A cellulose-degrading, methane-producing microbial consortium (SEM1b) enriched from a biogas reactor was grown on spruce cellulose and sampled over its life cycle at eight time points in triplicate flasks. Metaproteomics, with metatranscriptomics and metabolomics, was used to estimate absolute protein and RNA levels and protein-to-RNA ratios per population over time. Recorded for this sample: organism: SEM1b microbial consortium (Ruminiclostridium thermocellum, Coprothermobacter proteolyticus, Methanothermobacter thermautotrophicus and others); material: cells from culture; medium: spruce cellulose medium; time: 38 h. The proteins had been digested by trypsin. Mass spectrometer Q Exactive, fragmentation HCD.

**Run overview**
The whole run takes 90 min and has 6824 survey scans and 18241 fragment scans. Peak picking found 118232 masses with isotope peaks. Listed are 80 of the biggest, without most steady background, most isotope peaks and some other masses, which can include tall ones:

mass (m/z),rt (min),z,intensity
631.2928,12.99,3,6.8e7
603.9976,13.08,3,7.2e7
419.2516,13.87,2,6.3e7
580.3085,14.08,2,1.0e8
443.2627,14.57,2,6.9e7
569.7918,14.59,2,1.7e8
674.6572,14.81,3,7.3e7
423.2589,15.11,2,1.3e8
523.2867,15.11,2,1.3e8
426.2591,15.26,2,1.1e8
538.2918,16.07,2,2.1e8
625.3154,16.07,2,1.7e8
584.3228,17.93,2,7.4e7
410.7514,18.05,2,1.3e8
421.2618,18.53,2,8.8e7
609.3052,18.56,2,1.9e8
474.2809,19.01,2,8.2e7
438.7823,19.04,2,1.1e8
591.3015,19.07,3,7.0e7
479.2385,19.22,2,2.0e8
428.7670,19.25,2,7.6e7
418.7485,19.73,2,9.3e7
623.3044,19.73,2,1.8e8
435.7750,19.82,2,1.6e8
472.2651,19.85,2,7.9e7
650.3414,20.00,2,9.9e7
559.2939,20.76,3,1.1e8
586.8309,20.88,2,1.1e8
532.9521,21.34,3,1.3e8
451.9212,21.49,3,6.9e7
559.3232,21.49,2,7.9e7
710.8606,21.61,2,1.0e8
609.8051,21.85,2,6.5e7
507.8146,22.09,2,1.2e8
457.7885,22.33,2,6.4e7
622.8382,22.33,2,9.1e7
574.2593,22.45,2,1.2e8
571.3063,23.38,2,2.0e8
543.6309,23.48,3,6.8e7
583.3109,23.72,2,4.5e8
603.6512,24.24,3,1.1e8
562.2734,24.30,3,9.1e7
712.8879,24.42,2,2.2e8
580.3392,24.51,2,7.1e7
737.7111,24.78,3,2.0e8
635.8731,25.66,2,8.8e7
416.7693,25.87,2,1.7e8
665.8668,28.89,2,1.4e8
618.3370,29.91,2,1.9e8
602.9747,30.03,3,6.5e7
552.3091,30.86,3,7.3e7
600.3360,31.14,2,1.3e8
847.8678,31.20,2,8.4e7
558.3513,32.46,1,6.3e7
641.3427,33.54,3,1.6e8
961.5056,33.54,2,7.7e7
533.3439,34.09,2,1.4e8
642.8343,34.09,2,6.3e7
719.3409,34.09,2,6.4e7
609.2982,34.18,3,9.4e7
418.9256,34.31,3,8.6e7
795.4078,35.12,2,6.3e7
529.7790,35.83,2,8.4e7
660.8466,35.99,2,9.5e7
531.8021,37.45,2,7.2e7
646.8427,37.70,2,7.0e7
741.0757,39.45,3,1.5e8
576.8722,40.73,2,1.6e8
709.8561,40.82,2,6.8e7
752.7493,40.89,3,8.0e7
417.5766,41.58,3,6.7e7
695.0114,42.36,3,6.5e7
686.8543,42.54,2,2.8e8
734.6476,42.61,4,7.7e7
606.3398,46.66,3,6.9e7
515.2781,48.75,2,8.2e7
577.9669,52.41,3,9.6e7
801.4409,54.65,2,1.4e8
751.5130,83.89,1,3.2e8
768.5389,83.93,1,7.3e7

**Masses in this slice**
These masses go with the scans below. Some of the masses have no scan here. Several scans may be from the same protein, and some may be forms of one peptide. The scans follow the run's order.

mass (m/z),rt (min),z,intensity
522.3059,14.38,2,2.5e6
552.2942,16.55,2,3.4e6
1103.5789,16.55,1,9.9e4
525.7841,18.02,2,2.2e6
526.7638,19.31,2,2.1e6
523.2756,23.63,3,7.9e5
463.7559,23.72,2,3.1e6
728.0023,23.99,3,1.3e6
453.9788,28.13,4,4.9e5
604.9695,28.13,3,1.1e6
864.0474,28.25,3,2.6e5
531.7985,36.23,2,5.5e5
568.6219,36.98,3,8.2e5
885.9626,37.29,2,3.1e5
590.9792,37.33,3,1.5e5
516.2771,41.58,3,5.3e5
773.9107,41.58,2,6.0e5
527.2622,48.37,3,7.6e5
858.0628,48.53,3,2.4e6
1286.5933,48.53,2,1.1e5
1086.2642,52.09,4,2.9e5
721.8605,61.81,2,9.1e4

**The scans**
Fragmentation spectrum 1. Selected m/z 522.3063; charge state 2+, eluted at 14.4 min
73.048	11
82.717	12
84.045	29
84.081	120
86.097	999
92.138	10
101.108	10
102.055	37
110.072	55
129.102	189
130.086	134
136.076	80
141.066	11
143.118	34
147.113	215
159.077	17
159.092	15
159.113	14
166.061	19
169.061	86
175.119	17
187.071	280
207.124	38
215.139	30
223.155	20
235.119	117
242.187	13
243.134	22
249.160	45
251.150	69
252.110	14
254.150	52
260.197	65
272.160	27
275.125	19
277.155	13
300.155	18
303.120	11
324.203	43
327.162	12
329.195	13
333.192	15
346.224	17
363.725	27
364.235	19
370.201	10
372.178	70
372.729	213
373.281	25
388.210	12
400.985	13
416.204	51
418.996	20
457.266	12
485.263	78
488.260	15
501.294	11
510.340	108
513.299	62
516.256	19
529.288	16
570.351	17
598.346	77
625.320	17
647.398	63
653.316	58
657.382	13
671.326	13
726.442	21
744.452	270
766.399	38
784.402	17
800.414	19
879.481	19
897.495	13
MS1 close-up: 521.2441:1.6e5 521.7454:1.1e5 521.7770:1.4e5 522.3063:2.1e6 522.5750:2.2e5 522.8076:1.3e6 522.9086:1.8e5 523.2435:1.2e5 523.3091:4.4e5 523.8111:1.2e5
Leading candidate: EGIPHHLLK
Probability correct: 99%
Peak identities: 84.045 [imm(E-H2O)], 84.081 [imm(K-NH3)], 86.097 [imm(L/I)], 101.108 [imm(K)], 102.055 [a(1)], 110.072 [imm(H)], 129.102 [y(1)-H2O], 130.086 [y(1)-NH3], 147.113 [y(1)], 159.077 [a(2)], 169.061 [b(2)-H2O], 187.071 [b(2)], 207.124 [PH-CO internal], 223.155 [HL-CO internal], 235.119 [PH internal], 242.187 [y(2)-H2O], 251.150 [HL internal], 260.197 [y(2)], 272.160 [a(3)], 275.125 [HH internal], 300.155 [b(3)], 324.203 [y(5)²⁺], 327.162 [b(6)-H2O²⁺], 364.235 [HLL internal], 372.178 [PHH internal], 372.729 [y(6)²⁺], 373.281 [y(3)], 388.210 [HHL internal], 485.263 [IPHH internal], 501.294 [HHLL internal], 510.340 [y(4)], 513.299 [parent-H2O²⁺], 516.256 [b(5)-H2O], 598.346 [PHHLL internal], 647.398 [y(5)], 653.316 [b(6)-H2O], 671.326 [b(6)], 744.452 [y(6)], 766.399 [b(7)-H2O], 879.481 [b(8)-H2O], 897.495 [b(8)]

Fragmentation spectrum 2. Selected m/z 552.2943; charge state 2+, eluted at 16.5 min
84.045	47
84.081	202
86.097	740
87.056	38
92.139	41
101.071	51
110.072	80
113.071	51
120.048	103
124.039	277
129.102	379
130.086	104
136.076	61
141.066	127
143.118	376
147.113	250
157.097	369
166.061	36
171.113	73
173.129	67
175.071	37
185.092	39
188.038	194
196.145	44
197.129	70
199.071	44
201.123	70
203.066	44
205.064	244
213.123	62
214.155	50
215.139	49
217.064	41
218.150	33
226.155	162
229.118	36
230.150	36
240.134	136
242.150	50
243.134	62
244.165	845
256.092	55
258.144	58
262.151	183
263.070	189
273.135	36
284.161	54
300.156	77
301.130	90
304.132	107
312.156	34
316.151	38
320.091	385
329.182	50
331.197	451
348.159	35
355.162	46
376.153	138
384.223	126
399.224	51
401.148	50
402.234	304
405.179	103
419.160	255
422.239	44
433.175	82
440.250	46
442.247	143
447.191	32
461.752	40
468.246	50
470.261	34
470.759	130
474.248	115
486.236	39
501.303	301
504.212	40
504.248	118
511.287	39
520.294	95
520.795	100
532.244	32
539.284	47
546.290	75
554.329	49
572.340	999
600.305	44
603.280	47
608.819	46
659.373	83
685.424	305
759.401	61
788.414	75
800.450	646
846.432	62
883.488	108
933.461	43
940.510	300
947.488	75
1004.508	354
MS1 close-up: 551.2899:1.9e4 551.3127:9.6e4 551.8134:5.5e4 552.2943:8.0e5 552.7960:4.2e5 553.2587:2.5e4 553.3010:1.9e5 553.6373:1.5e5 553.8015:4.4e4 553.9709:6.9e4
Leading candidate: VGM[Oxidation]DIAVASPK
Probability correct: 99%
Peak identities: 84.081 [imm(K-NH3)], 86.097 [imm(L/I)], 129.102 [a(2)], 130.086 [y(1)-NH3], 143.118 [AV-CO internal], 147.113 [y(1)], 157.097 [b(2)], 171.113 [AV internal], 185.092 [SP internal], 201.123 [DI-CO internal], 205.064 [GM[Oxidation] internal], 226.155 [y(2)-H2O], 229.118 [DI internal], 240.134 [b(3)-CH4SO], 242.150 [y(5)-H2O²⁺], 244.165 [y(2)], 258.144 [VAS internal], 263.070 [M[Oxidation]D internal], 300.156 [DIA internal], 304.132 [b(3)], 320.091 [GM[Oxidation]D internal], 329.182 [AVAS internal], 331.197 [y(3)], 355.162 [b(4)-CH4SO], 376.153 [M[Oxidation]DI internal], 384.223 [y(4)-H2O], 399.224 [DIAV internal], 401.148 [b(4)-H2O], 402.234 [y(4)], 419.160 [b(4)], 433.175 [GM[Oxidation]DI internal], 442.247 [y(9)-CH4SO²⁺], 447.191 [M[Oxidation]DIA internal], 468.246 [b(5)-CH4SO], 474.248 [y(9)²⁺], 501.303 [y(5)], 504.248 [a(5)], 520.294 [parent-CH4SO²⁺], 520.795 [parent-CH4SO²⁺+i], 532.244 [b(5)], 539.284 [b(6)-CH4SO], 554.329 [y(6)-H2O], 572.340 [y(6)], 603.280 [b(6)], 685.424 [y(7)], 800.450 [y(8)], 883.488 [y(9)-CH4SO], 940.510 [y(10)-CH4SO], 947.488 [y(9)], 1004.508 [y(10)]

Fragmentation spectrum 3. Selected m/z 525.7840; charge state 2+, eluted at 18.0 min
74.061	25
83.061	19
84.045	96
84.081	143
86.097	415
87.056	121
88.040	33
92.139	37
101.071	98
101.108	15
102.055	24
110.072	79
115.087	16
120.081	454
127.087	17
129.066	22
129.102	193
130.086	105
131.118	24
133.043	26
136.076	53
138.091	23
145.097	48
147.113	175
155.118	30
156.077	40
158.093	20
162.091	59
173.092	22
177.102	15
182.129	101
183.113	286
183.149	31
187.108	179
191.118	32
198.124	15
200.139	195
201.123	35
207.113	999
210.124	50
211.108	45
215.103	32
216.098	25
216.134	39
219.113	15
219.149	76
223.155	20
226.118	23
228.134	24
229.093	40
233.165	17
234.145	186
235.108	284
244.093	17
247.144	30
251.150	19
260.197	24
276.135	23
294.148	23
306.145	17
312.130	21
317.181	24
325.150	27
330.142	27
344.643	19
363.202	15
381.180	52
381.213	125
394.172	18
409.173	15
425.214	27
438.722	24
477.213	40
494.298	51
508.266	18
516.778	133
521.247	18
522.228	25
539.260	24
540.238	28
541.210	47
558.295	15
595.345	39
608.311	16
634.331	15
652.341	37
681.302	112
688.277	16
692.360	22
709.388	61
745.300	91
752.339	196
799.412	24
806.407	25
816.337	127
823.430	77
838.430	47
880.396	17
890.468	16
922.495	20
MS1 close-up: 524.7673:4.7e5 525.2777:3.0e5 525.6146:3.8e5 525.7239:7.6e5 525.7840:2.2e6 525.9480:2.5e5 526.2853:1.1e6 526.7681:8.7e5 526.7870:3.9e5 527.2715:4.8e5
Leading candidate: QVNNTLFSK
Probability correct: 99%
Peak identities: 74.061 [imm(T)], 84.045 [imm(Q-NH3)], 84.081 [imm(K-NH3)], 86.097 [imm(L/I)], 87.056 [imm(N)], 101.071 [a(1)], 101.108 [imm(K)], 120.081 [imm(F)], 129.102 [y(1)-H2O], 130.086 [y(1)-NH3], 147.113 [y(1)], 200.139 [a(2)], 210.124 [b(2)-H2O], 211.108 [b(2)-NH3], 216.134 [y(2)-H2O], 228.134 [b(2)], 234.145 [y(2)], 312.130 [NNT-H2O internal], 325.150 [b(3)-NH3], 330.142 [NNT internal], 363.202 [y(3)-H2O], 381.213 [y(3)], 494.298 [y(4)], 516.778 [parent-H2O²⁺], 539.260 [b(5)-H2O], 540.238 [b(5)-NH3], 595.345 [y(5)], 652.341 [b(6)-H2O], 692.360 [y(6)-NH3], 709.388 [y(6)], 799.412 [b(7)-H2O], 806.407 [y(7)-NH3], 823.430 [y(7)], 922.495 [y(8)]

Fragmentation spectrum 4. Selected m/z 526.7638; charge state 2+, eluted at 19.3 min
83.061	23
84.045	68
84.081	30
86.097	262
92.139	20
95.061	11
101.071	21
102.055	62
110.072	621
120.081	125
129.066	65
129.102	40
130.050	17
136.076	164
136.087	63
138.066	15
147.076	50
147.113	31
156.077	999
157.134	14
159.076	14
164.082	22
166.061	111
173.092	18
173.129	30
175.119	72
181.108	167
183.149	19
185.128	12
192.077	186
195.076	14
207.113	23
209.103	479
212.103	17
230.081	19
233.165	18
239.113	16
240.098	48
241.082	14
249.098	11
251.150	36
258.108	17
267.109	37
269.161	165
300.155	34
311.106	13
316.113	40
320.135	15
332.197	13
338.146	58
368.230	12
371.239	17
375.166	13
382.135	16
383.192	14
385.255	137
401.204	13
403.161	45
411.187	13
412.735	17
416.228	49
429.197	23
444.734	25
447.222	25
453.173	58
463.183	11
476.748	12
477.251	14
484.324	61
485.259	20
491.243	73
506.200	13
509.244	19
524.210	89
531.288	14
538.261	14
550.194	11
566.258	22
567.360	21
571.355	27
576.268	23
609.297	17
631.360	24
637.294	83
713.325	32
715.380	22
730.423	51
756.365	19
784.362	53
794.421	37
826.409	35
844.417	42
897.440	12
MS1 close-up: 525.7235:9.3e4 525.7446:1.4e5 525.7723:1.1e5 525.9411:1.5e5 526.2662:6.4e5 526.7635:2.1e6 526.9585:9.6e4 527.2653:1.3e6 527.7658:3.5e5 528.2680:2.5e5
Leading candidate: AHEDAIFLH
Probability correct: 99%
Peak identities: 84.045 [imm(E-H2O)], 86.097 [imm(L/I)], 102.055 [imm(E)], 110.072 [imm(H)], 120.081 [imm(F)], 138.066 [y(1)-H2O], 156.077 [y(1)], 157.134 [AI-CO internal], 181.108 [a(2)], 185.128 [AI internal], 209.103 [b(2)], 239.113 [HE-CO internal], 249.098 [HE-H2O internal], 251.150 [y(2)-H2O], 267.109 [HE internal], 269.161 [y(2)], 300.155 [DAI internal], 316.113 [EDA internal], 320.135 [b(3)-H2O], 332.197 [AIF internal], 338.146 [b(3)], 382.135 [HED internal], 416.228 [y(3)], 429.197 [EDAI internal], 447.222 [DAIF internal], 453.173 [b(4)], 491.243 [y(8)²⁺], 506.200 [b(5)-H2O], 524.210 [b(5)], 609.297 [a(6)], 637.294 [b(6)], 715.380 [y(6)], 756.365 [a(7)], 784.362 [b(7)], 826.409 [y(7)-H2O], 844.417 [y(7)], 897.440 [b(8)]

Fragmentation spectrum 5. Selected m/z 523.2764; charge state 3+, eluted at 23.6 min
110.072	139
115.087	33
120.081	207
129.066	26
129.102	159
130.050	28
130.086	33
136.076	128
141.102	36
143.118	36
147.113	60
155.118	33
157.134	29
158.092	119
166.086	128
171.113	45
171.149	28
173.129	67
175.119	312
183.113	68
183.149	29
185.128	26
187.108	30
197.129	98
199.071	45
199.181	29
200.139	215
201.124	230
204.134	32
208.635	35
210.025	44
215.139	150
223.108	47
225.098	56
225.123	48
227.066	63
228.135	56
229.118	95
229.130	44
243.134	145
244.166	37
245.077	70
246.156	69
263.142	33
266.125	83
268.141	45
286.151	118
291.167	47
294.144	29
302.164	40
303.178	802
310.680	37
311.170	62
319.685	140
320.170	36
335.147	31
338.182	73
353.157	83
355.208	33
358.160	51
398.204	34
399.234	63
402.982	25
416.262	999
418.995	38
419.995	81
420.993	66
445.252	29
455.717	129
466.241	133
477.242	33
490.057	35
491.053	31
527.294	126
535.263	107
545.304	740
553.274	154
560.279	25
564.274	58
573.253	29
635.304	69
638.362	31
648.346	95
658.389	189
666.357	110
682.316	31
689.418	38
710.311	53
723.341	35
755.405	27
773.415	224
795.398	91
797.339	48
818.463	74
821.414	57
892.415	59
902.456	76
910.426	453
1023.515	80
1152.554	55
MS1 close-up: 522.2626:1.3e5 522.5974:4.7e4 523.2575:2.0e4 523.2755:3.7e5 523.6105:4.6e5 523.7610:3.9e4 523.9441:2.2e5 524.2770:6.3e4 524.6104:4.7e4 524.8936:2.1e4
Leading candidate: LSHQSLEDLELGAR
Probability correct: 99%
Peak identities: 110.072 [imm(H)], 129.066 [GA internal], 143.118 [LG-CO internal], 158.092 [y(1)-NH3], 171.113 [LG internal], 173.129 [a(2)], 175.119 [y(1)], 183.113 [b(2)-H2O], 201.124 [b(2)], 208.635 [y(4)²⁺], 215.139 [LE-CO internal], 225.098 [SH internal], 225.123 [LE-H2O internal], 227.066 [ED-H2O internal], 229.118 [DL internal], 229.130 [y(2)-NH3], 243.134 [LE internal], 245.077 [ED internal], 246.156 [y(2)], 266.125 [HQ internal], 286.151 [y(3)-NH3], 303.178 [y(3)], 320.170 [b(3)-H2O], 335.147 [SHQ-H2O internal], 338.182 [b(3)], 353.157 [SHQ internal], 358.160 [LED internal], 398.204 [b(7)²⁺], 399.234 [y(4)-NH3], 416.262 [y(4)], 455.717 [b(8)²⁺], 466.241 [b(4)], 527.294 [y(5)-H2O], 535.263 [b(5)-H2O], 545.304 [y(5)], 553.274 [b(5)], 638.362 [a(6)], 648.346 [b(6)-H2O], 658.389 [y(6)], 666.357 [b(6)], 755.405 [y(7)-H2O], 773.415 [y(7)], 795.398 [b(7)], 892.415 [b(8)-H2O], 902.456 [y(8)], 910.426 [b(8)], 1023.515 [b(9)], 1152.554 [b(10)]

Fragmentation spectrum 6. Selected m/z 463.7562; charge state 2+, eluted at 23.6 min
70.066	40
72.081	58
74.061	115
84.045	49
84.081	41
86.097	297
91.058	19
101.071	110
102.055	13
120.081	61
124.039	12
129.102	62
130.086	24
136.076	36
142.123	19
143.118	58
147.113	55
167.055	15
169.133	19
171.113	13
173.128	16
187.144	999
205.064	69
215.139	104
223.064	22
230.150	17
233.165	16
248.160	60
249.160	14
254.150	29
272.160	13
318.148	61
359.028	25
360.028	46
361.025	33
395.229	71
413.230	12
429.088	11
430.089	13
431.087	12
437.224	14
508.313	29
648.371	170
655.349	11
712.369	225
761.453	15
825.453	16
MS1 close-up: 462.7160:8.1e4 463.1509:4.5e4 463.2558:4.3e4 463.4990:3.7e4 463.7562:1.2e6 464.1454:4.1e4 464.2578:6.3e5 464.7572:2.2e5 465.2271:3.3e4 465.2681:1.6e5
Leading candidate: TLGM[Oxidation]IFTK
Probability correct: 99%
Peak identities: 74.061 [a(1)], 84.081 [imm(K-NH3)], 86.097 [imm(L/I)], 120.081 [imm(F)], 129.102 [y(1)-H2O], 130.086 [y(1)-NH3], 143.118 [LG-CO internal], 147.113 [y(1)], 171.113 [LG internal], 187.144 [a(2)], 205.064 [GM[Oxidation] internal], 215.139 [b(2)], 230.150 [y(2)-H2O], 248.160 [y(2)], 254.150 [b(3)-H2O], 272.160 [b(3)], 318.148 [LGM[Oxidation] internal], 395.229 [y(3)], 413.230 [y(7)²⁺], 508.313 [y(4)], 648.371 [y(6)-CH4SO], 655.349 [y(5)], 712.369 [y(6)], 761.453 [y(7)-CH4SO], 825.453 [y(7)]

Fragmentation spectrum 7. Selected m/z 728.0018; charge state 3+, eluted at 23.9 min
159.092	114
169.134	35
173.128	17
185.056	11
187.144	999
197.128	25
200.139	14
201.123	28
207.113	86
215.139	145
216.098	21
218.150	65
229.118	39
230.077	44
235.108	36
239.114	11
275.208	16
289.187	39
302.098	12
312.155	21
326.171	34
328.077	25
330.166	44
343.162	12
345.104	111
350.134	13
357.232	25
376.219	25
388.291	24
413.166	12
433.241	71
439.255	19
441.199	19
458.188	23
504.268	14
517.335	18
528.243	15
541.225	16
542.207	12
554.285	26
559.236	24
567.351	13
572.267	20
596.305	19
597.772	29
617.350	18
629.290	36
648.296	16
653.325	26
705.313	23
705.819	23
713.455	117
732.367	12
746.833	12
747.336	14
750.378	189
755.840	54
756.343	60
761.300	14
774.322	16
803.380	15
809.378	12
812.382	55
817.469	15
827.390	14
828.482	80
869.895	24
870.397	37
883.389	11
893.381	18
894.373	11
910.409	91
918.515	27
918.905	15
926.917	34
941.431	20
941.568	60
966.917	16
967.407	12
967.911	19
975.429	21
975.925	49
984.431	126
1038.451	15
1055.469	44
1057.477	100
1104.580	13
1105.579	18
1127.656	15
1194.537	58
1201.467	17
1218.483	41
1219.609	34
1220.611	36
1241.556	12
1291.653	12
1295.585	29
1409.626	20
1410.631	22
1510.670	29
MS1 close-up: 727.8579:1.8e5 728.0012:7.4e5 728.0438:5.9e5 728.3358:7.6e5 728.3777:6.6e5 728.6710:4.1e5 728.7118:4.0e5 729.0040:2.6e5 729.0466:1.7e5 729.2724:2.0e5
Leading candidate: unidentified

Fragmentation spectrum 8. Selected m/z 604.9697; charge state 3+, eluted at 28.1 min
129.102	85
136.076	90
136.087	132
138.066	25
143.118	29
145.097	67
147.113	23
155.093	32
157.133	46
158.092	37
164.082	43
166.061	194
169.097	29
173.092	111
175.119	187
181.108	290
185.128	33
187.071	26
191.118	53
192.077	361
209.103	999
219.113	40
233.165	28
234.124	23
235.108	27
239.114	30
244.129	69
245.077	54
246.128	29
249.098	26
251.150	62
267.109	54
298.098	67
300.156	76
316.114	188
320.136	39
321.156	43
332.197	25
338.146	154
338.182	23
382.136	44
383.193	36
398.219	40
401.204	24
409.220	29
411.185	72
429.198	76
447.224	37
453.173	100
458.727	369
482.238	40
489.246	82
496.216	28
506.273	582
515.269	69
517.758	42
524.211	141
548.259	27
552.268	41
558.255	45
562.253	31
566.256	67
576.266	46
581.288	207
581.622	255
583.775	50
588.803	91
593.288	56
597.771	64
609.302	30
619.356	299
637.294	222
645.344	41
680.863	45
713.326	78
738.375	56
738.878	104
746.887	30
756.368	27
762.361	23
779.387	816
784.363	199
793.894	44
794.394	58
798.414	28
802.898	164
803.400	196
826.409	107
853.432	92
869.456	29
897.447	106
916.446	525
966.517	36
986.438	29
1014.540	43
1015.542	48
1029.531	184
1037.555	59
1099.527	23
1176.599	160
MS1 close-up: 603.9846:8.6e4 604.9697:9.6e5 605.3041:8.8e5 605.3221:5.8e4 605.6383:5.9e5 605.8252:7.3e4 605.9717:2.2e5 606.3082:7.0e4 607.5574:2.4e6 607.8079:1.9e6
Compared with scan 4, the neutral mass is about 760.37 Da heavier. Shared peaks include that scan's b(2), b(3), b(4), b(5), b(6), b(7) and b(8). Shifted by that mass: that scan's y(1) to 916.446 (y(7) here), y(2) to 1029.531 (y(8) here), y(3) to 1176.599 (y(9) here).
Leading candidate: AHEDAIFLHC[Carbamidomethyl]LPAYR
Probability correct: 99%
Peak identities: 136.076 [imm(Y)], 157.133 [AI-CO internal], 158.092 [y(1)-NH3], 169.097 [PA internal], 175.119 [y(1)], 181.108 [a(2)], 185.128 [AI internal], 187.071 [DA internal], 209.103 [b(2)], 235.108 [AY internal], 239.114 [HE-CO internal], 245.077 [ED internal], 249.098 [HE-H2O internal], 251.150 [LH internal], 267.109 [HE internal], 298.098 [HC[Carbamidomethyl] internal], 300.156 [DAI internal], 316.114 [EDA internal], 320.136 [b(3)-H2O], 321.156 [y(2)-NH3], 332.197 [AIF internal], 338.146 [b(3)], 338.182 [y(2)], 382.136 [HED internal], 398.219 [FLH internal], 409.220 [y(3)], 411.185 [LHC[Carbamidomethyl] internal], 429.198 [EDAI internal], 447.224 [DAIF internal], 453.173 [b(4)], 458.727 [y(7)²⁺], 489.246 [y(4)-NH3], 496.216 [a(5)], 506.273 [y(4)], 515.269 [y(8)²⁺], 517.758 [b(9)²⁺], 524.211 [b(5)], 581.288 [y(14)³⁺], 581.622 [y(14)³⁺+i], 588.803 [y(9)²⁺], 597.771 [b(10)²⁺], 609.302 [a(6)], 619.356 [y(5)], 637.294 [b(6)], 645.344 [y(10)²⁺], 680.863 [y(11)²⁺], 738.375 [y(12)²⁺], 756.368 [a(7)], 762.361 [y(6)-NH3], 779.387 [y(6)], 784.363 [b(7)], 793.894 [y(13)-H2O²⁺], 794.394 [y(13)-H2O²⁺+i], 802.898 [y(13)²⁺], 803.400 [y(13)²⁺+i], 869.456 [a(8)], 897.447 [b(8)], 916.446 [y(7)], 1029.531 [y(8)], 1176.599 [y(9)]

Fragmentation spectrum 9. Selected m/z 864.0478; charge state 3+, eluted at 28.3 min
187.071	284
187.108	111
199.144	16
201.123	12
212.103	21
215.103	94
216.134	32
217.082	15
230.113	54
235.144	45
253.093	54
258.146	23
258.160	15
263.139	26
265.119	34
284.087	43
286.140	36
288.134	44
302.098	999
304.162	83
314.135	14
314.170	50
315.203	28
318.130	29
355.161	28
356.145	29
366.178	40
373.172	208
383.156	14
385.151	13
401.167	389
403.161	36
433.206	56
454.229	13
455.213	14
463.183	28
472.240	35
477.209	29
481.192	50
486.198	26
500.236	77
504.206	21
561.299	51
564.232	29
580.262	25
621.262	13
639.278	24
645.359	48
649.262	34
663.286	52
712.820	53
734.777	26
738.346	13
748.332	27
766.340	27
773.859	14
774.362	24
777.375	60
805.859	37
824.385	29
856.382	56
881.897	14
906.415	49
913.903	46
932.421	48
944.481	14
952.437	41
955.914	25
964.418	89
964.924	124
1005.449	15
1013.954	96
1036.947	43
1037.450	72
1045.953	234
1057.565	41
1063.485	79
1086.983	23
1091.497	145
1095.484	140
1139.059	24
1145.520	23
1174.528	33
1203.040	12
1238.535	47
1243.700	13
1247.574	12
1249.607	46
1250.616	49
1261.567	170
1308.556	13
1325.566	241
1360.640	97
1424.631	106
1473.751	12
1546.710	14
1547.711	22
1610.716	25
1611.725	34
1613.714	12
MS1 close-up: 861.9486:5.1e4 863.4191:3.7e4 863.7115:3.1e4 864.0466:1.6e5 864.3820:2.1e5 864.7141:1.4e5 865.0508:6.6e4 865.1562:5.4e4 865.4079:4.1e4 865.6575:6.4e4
Leading candidate: DADVVYTDTWVSM[Oxidation]GQESEKEER
Probability correct: 99%
Peak identities: 187.071 [b(2)], 187.108 [VS internal], 199.144 [VV internal], 215.103 [DV internal], 217.082 [TD internal], 235.144 [VY-CO internal], 258.146 [EK internal], 263.139 [VY internal], 265.119 [YT internal], 284.087 [b(3)-H2O], 286.140 [ADV internal], 288.134 [TW internal], 302.098 [b(3)], 304.162 [y(2)], 314.170 [DVV internal], 318.130 [TDT internal], 373.172 [a(4)], 383.156 [b(4)-H2O], 385.151 [DTW-H2O internal], 401.167 [b(4)], 403.161 [DTW internal], 433.206 [y(3)], 472.240 [a(5)], 481.192 [YTDT internal], 500.236 [b(5)], 504.206 [TDTW internal], 561.299 [y(4)], 712.820 [y(12)²⁺], 773.859 [y(13)-CH4SO²⁺], 774.362 [y(13)-CH4SO²⁺+i], 777.375 [y(6)], 805.859 [y(13)²⁺], 824.385 [y(14)-CH4SO²⁺], 856.382 [y(14)²⁺], 881.897 [y(15)-CH4SO²⁺], 906.415 [y(7)], 913.903 [y(15)²⁺], 932.421 [y(16)-CH4SO²⁺], 955.914 [y(16)-NH3²⁺], 964.418 [y(16)²⁺], 964.924 [y(16)²⁺+i], 1013.954 [y(17)-CH4SO²⁺], 1036.947 [y(17)-H2O²⁺], 1037.450 [y(17)-H2O²⁺+i], 1045.953 [y(17)²⁺], 1063.485 [y(18)-CH4SO²⁺], 1086.983 [y(18)-NH3²⁺], 1091.497 [y(9)], 1095.484 [y(18)²⁺], 1174.528 [y(10)-CH4SO], 1238.535 [y(10)], 1261.567 [y(11)-CH4SO], 1325.566 [y(11)], 1360.640 [y(12)-CH4SO], 1424.631 [y(12)], 1546.710 [y(13)-CH4SO], 1547.711 [y(13)-CH4SO+i], 1610.716 [y(13)], 1611.725 [y(13)+i]

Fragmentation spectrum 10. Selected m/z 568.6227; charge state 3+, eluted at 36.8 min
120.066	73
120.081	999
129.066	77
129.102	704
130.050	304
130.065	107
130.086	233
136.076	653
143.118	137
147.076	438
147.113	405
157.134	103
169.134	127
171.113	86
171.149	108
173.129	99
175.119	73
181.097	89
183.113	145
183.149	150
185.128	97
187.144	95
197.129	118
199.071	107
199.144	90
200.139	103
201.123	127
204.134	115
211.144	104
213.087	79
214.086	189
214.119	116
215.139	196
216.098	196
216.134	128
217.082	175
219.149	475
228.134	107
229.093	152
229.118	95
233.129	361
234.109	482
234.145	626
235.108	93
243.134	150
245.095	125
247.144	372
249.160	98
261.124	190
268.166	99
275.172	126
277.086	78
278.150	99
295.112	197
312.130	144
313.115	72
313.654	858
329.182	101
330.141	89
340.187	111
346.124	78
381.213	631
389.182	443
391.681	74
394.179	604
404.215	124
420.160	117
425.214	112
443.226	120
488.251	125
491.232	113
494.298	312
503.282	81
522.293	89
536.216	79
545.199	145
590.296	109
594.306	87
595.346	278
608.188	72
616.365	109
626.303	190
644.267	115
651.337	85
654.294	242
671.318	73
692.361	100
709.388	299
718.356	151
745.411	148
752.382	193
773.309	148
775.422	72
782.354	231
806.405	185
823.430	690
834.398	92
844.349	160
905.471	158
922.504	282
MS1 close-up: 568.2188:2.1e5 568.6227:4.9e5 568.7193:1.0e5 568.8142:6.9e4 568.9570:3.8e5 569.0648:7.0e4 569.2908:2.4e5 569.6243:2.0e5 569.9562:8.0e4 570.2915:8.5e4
Compared with scan 3, the neutral mass is about 653.29 Da heavier. The peaks in common include that scan's y(1), y(2), y(3), y(4), y(5), y(6), y(7) and y(8).
Leading candidate: VFM[Oxidation]PYQVNNTLFSK
Probability correct: 99%
Peak identities: 120.081 [imm(F)], 129.102 [y(1)-H2O], 130.086 [y(1)-NH3], 136.076 [imm(Y)], 147.113 [y(1)], 187.144 [TL-CO internal], 197.129 [TL-H2O internal], 200.139 [QV-CO internal], 214.119 [VN internal], 215.139 [TL internal], 216.098 [NT internal], 216.134 [y(2)-H2O], 219.149 [a(2)], 228.134 [QV internal], 229.093 [NN internal], 233.129 [PY-CO internal], 234.145 [y(2)], 235.108 [FS internal], 245.095 [M[Oxidation]P internal], 247.144 [b(2)], 261.124 [PY internal], 295.112 [FM[Oxidation] internal], 312.130 [NNT-H2O internal], 329.182 [NTL internal], 330.141 [NNT internal], 381.213 [y(3)], 389.182 [PYQ internal], 394.179 [b(3)], 443.226 [NNTL internal], 488.251 [PYQV internal], 491.232 [b(4)], 494.298 [y(4)], 536.216 [M[Oxidation]PYQ internal], 590.296 [b(5)-CH4SO], 595.346 [y(5)], 626.303 [a(5)], 654.294 [b(5)], 692.361 [y(6)-NH3], 709.388 [y(6)], 718.356 [b(6)-CH4SO], 782.354 [b(6)], 806.405 [y(7)-NH3], 823.430 [y(7)], 905.471 [y(8)-NH3], 922.504 [y(8)]
Probable second peptide in the scan: HEDYVEAIELVEAGK/3 at m/z 567.95, with 204.134 [y(2)], 275.172 [y(3)], 404.215 [y(4)], 503.282 [y(5)], 545.199 [b(4)], 616.365 [y(6)], 644.267 [b(5)], 745.411 [y(7)], 773.309 [b(6)], 844.349 [b(7)]

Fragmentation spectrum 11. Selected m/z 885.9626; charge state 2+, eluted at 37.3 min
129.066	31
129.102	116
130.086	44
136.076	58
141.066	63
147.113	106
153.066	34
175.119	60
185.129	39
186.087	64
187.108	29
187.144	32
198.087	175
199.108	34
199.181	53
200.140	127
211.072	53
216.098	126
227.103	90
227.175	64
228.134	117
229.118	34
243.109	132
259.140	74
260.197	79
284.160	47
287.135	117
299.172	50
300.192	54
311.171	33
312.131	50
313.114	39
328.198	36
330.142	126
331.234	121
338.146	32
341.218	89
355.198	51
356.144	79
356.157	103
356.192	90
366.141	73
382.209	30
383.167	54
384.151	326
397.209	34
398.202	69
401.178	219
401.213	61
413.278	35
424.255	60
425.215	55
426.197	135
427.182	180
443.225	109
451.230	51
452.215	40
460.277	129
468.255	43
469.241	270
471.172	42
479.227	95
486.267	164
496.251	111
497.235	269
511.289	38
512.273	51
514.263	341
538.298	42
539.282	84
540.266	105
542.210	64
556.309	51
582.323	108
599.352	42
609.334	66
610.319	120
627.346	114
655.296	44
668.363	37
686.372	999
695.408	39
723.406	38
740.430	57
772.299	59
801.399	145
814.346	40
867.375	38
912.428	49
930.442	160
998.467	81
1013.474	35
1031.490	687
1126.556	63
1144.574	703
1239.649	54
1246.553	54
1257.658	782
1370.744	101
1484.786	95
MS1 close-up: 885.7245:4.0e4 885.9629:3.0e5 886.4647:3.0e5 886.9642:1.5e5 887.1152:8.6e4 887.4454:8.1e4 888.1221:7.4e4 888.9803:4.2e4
Leading candidate: ASGANILLTEDPEEAIK
Probability correct: 99%
Peak identities: 129.066 [GA internal], 129.102 [y(1)-H2O], 130.086 [y(1)-NH3], 141.066 [b(2)-H2O], 147.113 [y(1)], 185.129 [AI internal], 186.087 [AN internal], 198.087 [b(3)-H2O], 199.108 [PE-CO internal], 199.181 [IL-CO internal], 200.140 [NI-CO internal], 216.098 [b(3)], 227.103 [PE internal], 227.175 [IL internal], 228.134 [NI internal], 243.109 [GAN internal], 259.140 [a(4)], 260.197 [y(2)], 287.135 [b(4)], 299.172 [ANI internal], 330.142 [SGAN internal], 331.234 [y(3)], 341.218 [NIL internal], 356.144 [PEE internal], 356.192 [GANI internal], 383.167 [b(5)-H2O], 384.151 [b(5)-NH3], 401.178 [b(5)], 427.182 [PEEA internal], 460.277 [y(4)], 471.172 [EDPE internal], 486.267 [a(6)], 496.251 [b(6)-H2O], 497.235 [b(6)-NH3], 514.263 [b(6)], 540.266 [PEEAI internal], 599.352 [a(7)], 609.334 [b(7)-H2O], 610.319 [b(7)-NH3], 627.346 [b(7)], 668.363 [y(6)-H2O], 686.372 [y(6)], 723.406 [b(8)-NH3], 740.430 [b(8)], 801.399 [y(7)], 912.428 [y(8)-H2O], 930.442 [y(8)], 1013.474 [y(9)-H2O], 1031.490 [y(9)], 1126.556 [y(10)-H2O], 1144.574 [y(10)], 1239.649 [y(11)-H2O], 1257.658 [y(11)], 1370.744 [y(12)], 1484.786 [y(13)]

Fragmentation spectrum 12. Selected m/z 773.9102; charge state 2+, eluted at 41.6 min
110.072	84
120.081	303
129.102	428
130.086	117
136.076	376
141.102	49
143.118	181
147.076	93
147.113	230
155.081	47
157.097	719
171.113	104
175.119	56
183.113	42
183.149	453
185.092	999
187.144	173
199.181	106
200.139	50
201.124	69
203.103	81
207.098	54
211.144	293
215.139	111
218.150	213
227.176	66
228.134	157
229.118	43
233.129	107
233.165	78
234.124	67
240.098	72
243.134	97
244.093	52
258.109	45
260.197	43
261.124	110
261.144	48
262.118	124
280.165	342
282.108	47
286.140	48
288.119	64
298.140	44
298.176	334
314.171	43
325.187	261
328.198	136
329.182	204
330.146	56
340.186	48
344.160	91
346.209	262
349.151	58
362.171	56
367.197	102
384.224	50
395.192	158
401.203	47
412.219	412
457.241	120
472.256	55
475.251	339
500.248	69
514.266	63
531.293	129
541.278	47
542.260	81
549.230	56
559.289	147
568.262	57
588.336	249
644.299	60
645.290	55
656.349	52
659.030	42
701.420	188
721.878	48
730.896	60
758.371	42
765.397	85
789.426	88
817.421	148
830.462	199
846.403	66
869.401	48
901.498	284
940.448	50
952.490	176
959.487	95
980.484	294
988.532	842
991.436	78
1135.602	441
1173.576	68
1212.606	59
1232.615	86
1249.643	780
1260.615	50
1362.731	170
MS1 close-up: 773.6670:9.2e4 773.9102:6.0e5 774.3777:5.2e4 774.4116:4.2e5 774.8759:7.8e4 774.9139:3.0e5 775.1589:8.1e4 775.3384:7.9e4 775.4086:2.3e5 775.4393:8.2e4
Leading candidate: SPINFSAELLEQAK
Probability correct: 99%
Peak identities: 120.081 [imm(F)], 129.102 [y(1)-H2O], 130.086 [y(1)-NH3], 147.113 [y(1)], 157.097 [a(2)], 183.149 [PI-CO internal], 185.092 [b(2)], 199.181 [LL-CO internal], 200.139 [y(2)-H2O], 201.124 [y(2)-NH3], 211.144 [PI internal], 215.139 [EL-CO internal], 218.150 [y(2)], 227.176 [LL internal], 228.134 [IN internal], 234.124 [NF-CO internal], 240.098 [EQ-H2O internal], 243.134 [EL internal], 258.109 [EQ internal], 262.118 [NF internal], 280.165 [b(3)-H2O], 288.119 [SAE internal], 298.176 [b(3)], 314.171 [AEL internal], 325.187 [PIN internal], 328.198 [y(3)-H2O], 329.182 [y(3)-NH3], 346.209 [y(3)], 349.151 [NFS internal], 384.224 [a(4)], 395.192 [b(4)-NH3], 401.203 [SAEL internal], 412.219 [b(4)], 457.241 [y(4)-H2O], 472.256 [PINF internal], 475.251 [y(4)], 531.293 [a(5)], 541.278 [b(5)-H2O], 542.260 [b(5)-NH3], 559.289 [b(5)], 588.336 [y(5)], 701.420 [y(6)], 721.878 [y(13)-NH3²⁺], 765.397 [parent-NH3²⁺], 830.462 [y(7)], 846.403 [b(8)], 901.498 [y(8)], 959.487 [b(9)], 988.532 [y(9)], 1135.602 [y(10)], 1232.615 [y(11)-NH3], 1249.643 [y(11)], 1362.731 [y(12)]

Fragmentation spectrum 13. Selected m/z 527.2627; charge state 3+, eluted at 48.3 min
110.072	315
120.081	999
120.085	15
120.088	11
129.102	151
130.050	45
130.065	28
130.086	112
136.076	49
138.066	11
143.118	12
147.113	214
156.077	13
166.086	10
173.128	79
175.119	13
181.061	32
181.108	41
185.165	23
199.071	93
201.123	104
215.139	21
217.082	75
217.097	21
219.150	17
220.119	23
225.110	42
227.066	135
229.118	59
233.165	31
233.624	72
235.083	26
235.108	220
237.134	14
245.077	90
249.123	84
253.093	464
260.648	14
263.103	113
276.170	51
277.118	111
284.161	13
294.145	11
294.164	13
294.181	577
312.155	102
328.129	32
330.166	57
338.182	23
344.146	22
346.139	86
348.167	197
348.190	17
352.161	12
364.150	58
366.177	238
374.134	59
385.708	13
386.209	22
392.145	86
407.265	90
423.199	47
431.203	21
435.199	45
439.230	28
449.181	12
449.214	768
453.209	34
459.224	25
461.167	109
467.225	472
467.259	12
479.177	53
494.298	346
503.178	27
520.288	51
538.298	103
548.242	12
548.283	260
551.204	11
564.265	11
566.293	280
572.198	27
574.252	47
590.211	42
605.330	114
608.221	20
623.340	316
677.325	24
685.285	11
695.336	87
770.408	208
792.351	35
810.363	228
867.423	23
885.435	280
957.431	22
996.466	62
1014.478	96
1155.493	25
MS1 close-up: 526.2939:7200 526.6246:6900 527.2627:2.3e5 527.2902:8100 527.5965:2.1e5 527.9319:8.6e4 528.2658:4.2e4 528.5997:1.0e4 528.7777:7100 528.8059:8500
Leading candidate: HDLTVEDFESIFK
Probability correct: 99%
Peak identities: 110.072 [imm(H)], 120.081 [imm(F)], 129.102 [y(1)-H2O], 130.086 [y(1)-NH3], 147.113 [y(1)], 173.128 [TV-CO internal], 199.071 [ES-H2O internal], 201.123 [TV internal], 215.139 [LT internal], 217.082 [ES internal], 225.110 [b(4)-H2O²⁺], 227.066 [ED-H2O internal], 229.118 [DL internal], 235.083 [b(2)-H2O], 235.108 [DF-CO internal], 245.077 [ED internal], 249.123 [FE-CO internal], 253.093 [b(2)], 263.103 [DF internal], 276.170 [y(2)-H2O], 277.118 [FE internal], 294.181 [y(2)], 312.155 [DLT-H2O internal], 330.166 [DLT internal], 338.182 [a(3)], 344.146 [VED internal], 346.139 [FES-H2O internal], 348.190 [SIF internal], 364.150 [FES internal], 366.177 [b(3)], 374.134 [EDF-H2O internal], 385.708 [y(6)²⁺], 392.145 [EDF internal], 407.265 [y(3)], 439.230 [a(4)], 449.214 [b(4)-H2O], 467.225 [b(4)], 479.177 [DFES internal], 494.298 [y(4)], 538.298 [a(5)], 548.283 [b(5)-H2O], 566.293 [b(5)], 605.330 [y(5)-H2O], 623.340 [y(5)], 677.325 [b(6)-H2O], 695.336 [b(6)], 770.408 [y(6)], 792.351 [b(7)-H2O], 810.363 [b(7)], 867.423 [y(7)-H2O], 885.435 [y(7)], 957.431 [b(8)], 996.466 [y(8)-H2O], 1014.478 [y(8)], 1155.493 [b(10)-H2O]

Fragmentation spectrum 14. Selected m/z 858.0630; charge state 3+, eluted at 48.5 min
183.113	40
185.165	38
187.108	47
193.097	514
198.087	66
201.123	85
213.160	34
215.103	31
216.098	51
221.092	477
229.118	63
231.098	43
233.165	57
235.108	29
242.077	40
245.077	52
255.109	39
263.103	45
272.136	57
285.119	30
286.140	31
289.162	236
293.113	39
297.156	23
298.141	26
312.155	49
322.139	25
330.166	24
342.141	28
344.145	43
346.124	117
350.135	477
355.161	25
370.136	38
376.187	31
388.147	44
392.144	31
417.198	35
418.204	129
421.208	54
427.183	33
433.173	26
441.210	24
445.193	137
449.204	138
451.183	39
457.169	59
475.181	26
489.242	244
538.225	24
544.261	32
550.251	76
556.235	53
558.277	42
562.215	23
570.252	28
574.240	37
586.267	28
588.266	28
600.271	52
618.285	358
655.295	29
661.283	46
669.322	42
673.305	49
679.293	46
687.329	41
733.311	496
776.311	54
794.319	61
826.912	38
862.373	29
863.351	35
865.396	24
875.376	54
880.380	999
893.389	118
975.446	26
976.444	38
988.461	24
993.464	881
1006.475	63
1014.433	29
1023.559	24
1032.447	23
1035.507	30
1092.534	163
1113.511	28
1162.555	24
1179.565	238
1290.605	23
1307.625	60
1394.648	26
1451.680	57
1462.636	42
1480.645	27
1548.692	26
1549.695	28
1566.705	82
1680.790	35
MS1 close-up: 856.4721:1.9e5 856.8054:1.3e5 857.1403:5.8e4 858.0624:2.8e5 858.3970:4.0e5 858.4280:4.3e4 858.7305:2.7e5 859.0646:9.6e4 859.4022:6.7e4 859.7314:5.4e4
Leading candidate: GYEVTEDVIDGSQSVIFDEAENR
Probability correct: 99%
Peak identities: 183.113 [VT-H2O internal], 185.165 [VI-CO internal], 187.108 [SV internal], 193.097 [a(2)], 198.087 [SQ-H2O internal], 201.123 [VT internal], 213.160 [VI internal], 215.103 [DV internal], 216.098 [SQ internal], 221.092 [b(2)], 229.118 [EV internal], 231.098 [TE internal], 235.108 [FD-CO internal], 245.077 [ED internal], 263.103 [FD internal], 272.136 [y(2)-NH3], 286.140 [IDG internal], 289.162 [y(2)], 293.113 [YE internal], 312.155 [EVT-H2O internal], 322.139 [a(3)], 330.166 [EVT internal], 344.145 [EDV internal], 346.124 [TED internal], 350.135 [b(3)], 376.187 [IFD internal], 388.147 [DGSQ internal], 392.144 [FDE internal], 418.204 [y(3)], 421.208 [a(4)], 445.193 [VTED internal], 449.204 [b(4)], 489.242 [y(4)], 550.251 [b(5)], 600.271 [y(5)-H2O], 618.285 [y(5)], 661.283 [b(6)-H2O], 679.293 [b(6)], 733.311 [y(6)], 776.311 [b(7)-H2O], 794.319 [b(7)], 862.373 [y(7)-H2O], 863.351 [y(7)-NH3], 865.396 [a(8)], 875.376 [b(8)-H2O], 880.380 [y(7)], 893.389 [b(8)], 975.446 [y(8)-H2O], 976.444 [y(8)-NH3], 988.461 [b(9)-H2O], 993.464 [y(8)], 1006.475 [b(9)], 1092.534 [y(9)], 1179.565 [y(10)], 1290.605 [y(11)-NH3], 1307.625 [y(11)], 1394.648 [y(12)], 1451.680 [y(13)], 1462.636 [b(14)-H2O], 1480.645 [b(14)], 1548.692 [y(14)-H2O], 1549.695 [y(14)-H2O+i], 1566.705 [y(14)]

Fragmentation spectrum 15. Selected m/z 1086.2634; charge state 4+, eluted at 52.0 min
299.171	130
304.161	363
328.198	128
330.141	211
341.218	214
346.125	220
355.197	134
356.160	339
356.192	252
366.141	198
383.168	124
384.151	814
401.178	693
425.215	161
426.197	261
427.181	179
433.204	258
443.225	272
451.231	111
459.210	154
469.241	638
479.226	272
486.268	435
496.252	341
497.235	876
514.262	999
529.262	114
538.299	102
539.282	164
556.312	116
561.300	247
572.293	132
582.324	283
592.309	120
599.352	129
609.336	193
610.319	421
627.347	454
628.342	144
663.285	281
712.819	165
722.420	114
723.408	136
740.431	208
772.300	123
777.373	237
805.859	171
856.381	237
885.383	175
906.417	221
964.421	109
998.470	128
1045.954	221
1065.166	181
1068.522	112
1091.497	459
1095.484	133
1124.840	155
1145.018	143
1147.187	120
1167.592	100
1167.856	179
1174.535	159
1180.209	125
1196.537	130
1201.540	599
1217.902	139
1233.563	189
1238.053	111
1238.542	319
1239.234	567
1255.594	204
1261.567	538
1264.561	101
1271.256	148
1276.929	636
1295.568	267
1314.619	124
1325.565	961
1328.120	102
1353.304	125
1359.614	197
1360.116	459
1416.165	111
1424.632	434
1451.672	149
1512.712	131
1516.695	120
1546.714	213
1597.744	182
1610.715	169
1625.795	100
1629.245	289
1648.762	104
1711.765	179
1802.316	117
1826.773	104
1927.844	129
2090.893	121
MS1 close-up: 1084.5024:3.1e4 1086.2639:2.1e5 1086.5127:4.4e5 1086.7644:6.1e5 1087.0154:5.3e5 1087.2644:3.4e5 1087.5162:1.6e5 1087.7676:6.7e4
Against scan 9, this peptide measures about 1751.90 Da heavier. Recurring here: that scan's y(12), y(12)²⁺, y(13), y(13)²⁺, y(14)²⁺, y(16)²⁺, y(17)²⁺ and y(18)²⁺.
Leading candidate: ASGANILLTEDPEEAIKDADVVYTDTWVSM[Oxidation]GQESEKEER
Probability correct: 99%
Peak identities: 299.171 [ANI internal], 304.161 [y(2)], 330.141 [SGAN internal], 341.218 [NIL internal], 346.125 [TED internal], 356.192 [GANI internal], 383.168 [b(5)-H2O], 384.151 [b(5)-NH3], 401.178 [b(5)], 427.181 [PEEA internal], 433.204 [y(3)], 459.210 [LTED internal], 486.268 [a(6)], 496.252 [b(6)-H2O], 497.235 [b(6)-NH3], 514.262 [b(6)], 561.300 [y(4)], 599.352 [a(7)], 609.336 [b(7)-H2O], 610.319 [b(7)-NH3], 627.347 [b(7)], 663.285 [y(11)²⁺], 712.819 [y(12)²⁺], 722.420 [b(8)-H2O], 723.408 [b(8)-NH3], 740.431 [b(8)], 777.373 [y(6)], 805.859 [y(13)²⁺], 856.381 [y(14)²⁺], 906.417 [y(7)], 964.421 [y(16)²⁺], 1045.954 [y(17)²⁺], 1068.522 [b(11)-NH3], 1091.497 [y(9)], 1095.484 [y(18)²⁺], 1124.840 [y(29)³⁺], 1145.018 [y(19)²⁺], 1167.856 [y(30)³⁺], 1174.535 [y(10)-CH4SO], 1201.540 [y(31)³⁺], 1238.053 [y(21)²⁺], 1238.542 [y(10)], 1239.234 [y(32)³⁺], 1261.567 [y(11)-CH4SO], 1276.929 [y(33)³⁺], 1295.568 [y(22)²⁺], 1314.619 [y(34)³⁺], 1325.565 [y(11)], 1359.614 [y(23)²⁺], 1360.116 [y(23)²⁺+i], 1416.165 [y(24)²⁺], 1424.632 [y(12)], 1451.672 [y(25)²⁺], 1546.714 [y(13)-CH4SO], 1610.715 [y(13)], 1629.245 [y(28)²⁺], 1711.765 [y(14)], 1826.773 [y(15)], 1927.844 [y(16)], 2090.893 [y(17)]

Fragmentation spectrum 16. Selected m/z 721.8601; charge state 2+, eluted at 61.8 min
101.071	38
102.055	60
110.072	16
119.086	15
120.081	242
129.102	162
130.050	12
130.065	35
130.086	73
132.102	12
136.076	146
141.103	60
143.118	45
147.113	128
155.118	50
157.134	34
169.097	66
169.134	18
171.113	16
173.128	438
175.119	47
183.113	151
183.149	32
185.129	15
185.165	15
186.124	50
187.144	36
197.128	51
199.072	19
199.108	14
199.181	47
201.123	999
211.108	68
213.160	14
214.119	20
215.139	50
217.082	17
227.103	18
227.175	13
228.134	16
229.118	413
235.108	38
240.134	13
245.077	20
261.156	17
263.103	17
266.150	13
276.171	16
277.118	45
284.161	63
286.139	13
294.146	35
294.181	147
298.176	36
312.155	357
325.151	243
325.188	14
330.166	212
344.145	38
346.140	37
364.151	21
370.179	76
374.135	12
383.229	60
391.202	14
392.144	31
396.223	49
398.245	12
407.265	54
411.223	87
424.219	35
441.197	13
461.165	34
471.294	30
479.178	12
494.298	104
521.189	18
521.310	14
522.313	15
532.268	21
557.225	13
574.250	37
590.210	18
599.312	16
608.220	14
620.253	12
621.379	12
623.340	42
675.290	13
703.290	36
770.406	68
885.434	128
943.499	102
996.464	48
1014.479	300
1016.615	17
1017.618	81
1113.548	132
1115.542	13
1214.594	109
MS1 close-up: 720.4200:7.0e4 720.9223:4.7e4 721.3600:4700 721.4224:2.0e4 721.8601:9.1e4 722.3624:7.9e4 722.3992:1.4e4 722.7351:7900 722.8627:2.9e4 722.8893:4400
Against scan 13, this peptide measures about 137.06 Da lighter. Recurring here: scan 13's y(1), y(2), y(3), y(4), y(5), y(6), y(7) and y(8). Moved by the same mass: that scan's b(3) to 229.118 (b(2) here), b(4) to 330.166 (b(3) here).
Leading candidate: DLTVEDFESIFK
Probability correct: 99%
Peak identities: 102.055 [imm(E)], 120.081 [imm(F)], 129.102 [y(1)-H2O], 130.086 [y(1)-NH3], 147.113 [y(1)], 187.144 [LT-CO internal], 197.128 [LT-H2O internal], 199.072 [ES-H2O internal], 201.123 [a(2)], 211.108 [b(2)-H2O], 215.139 [LT internal], 217.082 [ES internal], 229.118 [b(2)], 235.108 [DF-CO internal], 245.077 [ED internal], 263.103 [DF internal], 276.171 [y(2)-H2O], 277.118 [FE internal], 294.181 [y(2)], 312.155 [b(3)-H2O], 330.166 [b(3)], 344.145 [VED internal], 346.140 [FES-H2O internal], 364.151 [FES internal], 374.135 [EDF-H2O internal], 392.144 [EDF internal], 407.265 [y(3)], 411.223 [b(4)-H2O], 479.178 [DFES internal], 494.298 [y(4)], 521.189 [EDFE internal], 623.340 [y(5)], 770.406 [y(6)], 885.434 [y(7)], 996.464 [y(8)-H2O], 1014.479 [y(8)], 1113.548 [y(9)], 1214.594 [y(10)]

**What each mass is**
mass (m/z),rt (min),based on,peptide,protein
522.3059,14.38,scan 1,EGIPHHLLK,Ornithine carbamoyltransferase (A3DGL1)
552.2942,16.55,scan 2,VGM[Oxidation]DIAVASPK,Ornithine carbamoyltransferase (A3DGL1)
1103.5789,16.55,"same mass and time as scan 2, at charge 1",VGM[Oxidation]DIAVASPK,Ornithine carbamoyltransferase (A3DGL1)
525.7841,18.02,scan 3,QVNNTLFSK,Ornithine carbamoyltransferase (A3DGL1)
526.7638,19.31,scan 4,AHEDAIFLH,Ornithine carbamoyltransferase (A3DGL1)
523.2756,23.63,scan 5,LSHQSLEDLELGAR,cysS
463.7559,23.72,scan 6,TLGM[Oxidation]IFTK,Ornithine carbamoyltransferase (A3DGL1)
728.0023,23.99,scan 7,no label,-
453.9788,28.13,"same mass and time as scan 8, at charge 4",AHEDAIFLHC[Carbamidomethyl]LPAYR,Ornithine carbamoyltransferase (A3DGL1)
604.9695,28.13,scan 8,AHEDAIFLHC[Carbamidomethyl]LPAYR,Ornithine carbamoyltransferase (A3DGL1)
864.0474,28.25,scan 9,DADVVYTDTWVSM[Oxidation]GQESEKEER,Ornithine carbamoyltransferase (A3DGL1)
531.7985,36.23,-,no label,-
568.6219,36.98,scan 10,VFM[Oxidation]PYQVNNTLFSK,Ornithine carbamoyltransferase (A3DGL1)
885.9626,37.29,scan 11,ASGANILLTEDPEEAIK,Ornithine carbamoyltransferase (A3DGL1)
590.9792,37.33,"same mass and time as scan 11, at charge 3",ASGANILLTEDPEEAIK,Ornithine carbamoyltransferase (A3DGL1)
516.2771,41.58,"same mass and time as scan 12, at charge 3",SPINFSAELLEQAK,cysS
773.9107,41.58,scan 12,SPINFSAELLEQAK,cysS
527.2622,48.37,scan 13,HDLTVEDFESIFK,Ornithine carbamoyltransferase (A3DGL1)
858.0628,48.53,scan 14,GYEVTEDVIDGSQSVIFDEAENR,Ornithine carbamoyltransferase (A3DGL1)
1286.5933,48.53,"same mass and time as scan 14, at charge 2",GYEVTEDVIDGSQSVIFDEAENR,Ornithine carbamoyltransferase (A3DGL1)
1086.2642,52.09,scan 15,ASGANILLTEDPEEAIKDADVVYTDTWVSM[Oxidation]GQESEKEER,Ornithine carbamoyltransferase (A3DGL1)
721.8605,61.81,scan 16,DLTVEDFESIFK,Ornithine carbamoyltransferase (A3DGL1)

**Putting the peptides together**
- Scans 1, 2, 3, 4, 6, 8, 9, 10, 11, 13, 14, 15 and 16: 13 peptides of Ornithine carbamoyltransferase (Cthe_1869, A3DGL1, Acetivibrio thermocellus). These scans cover residues 8-20, 31-39, 42-49, 172-182, 200-238 and 241-292 of its 307 residues.
- Scans 5 and 12: 2 peptides of Cysteine--tRNA ligase (cysS, A3DH43, Acetivibrio thermocellus). These scans cover residues 153-166 and 298-311 of its 468 residues.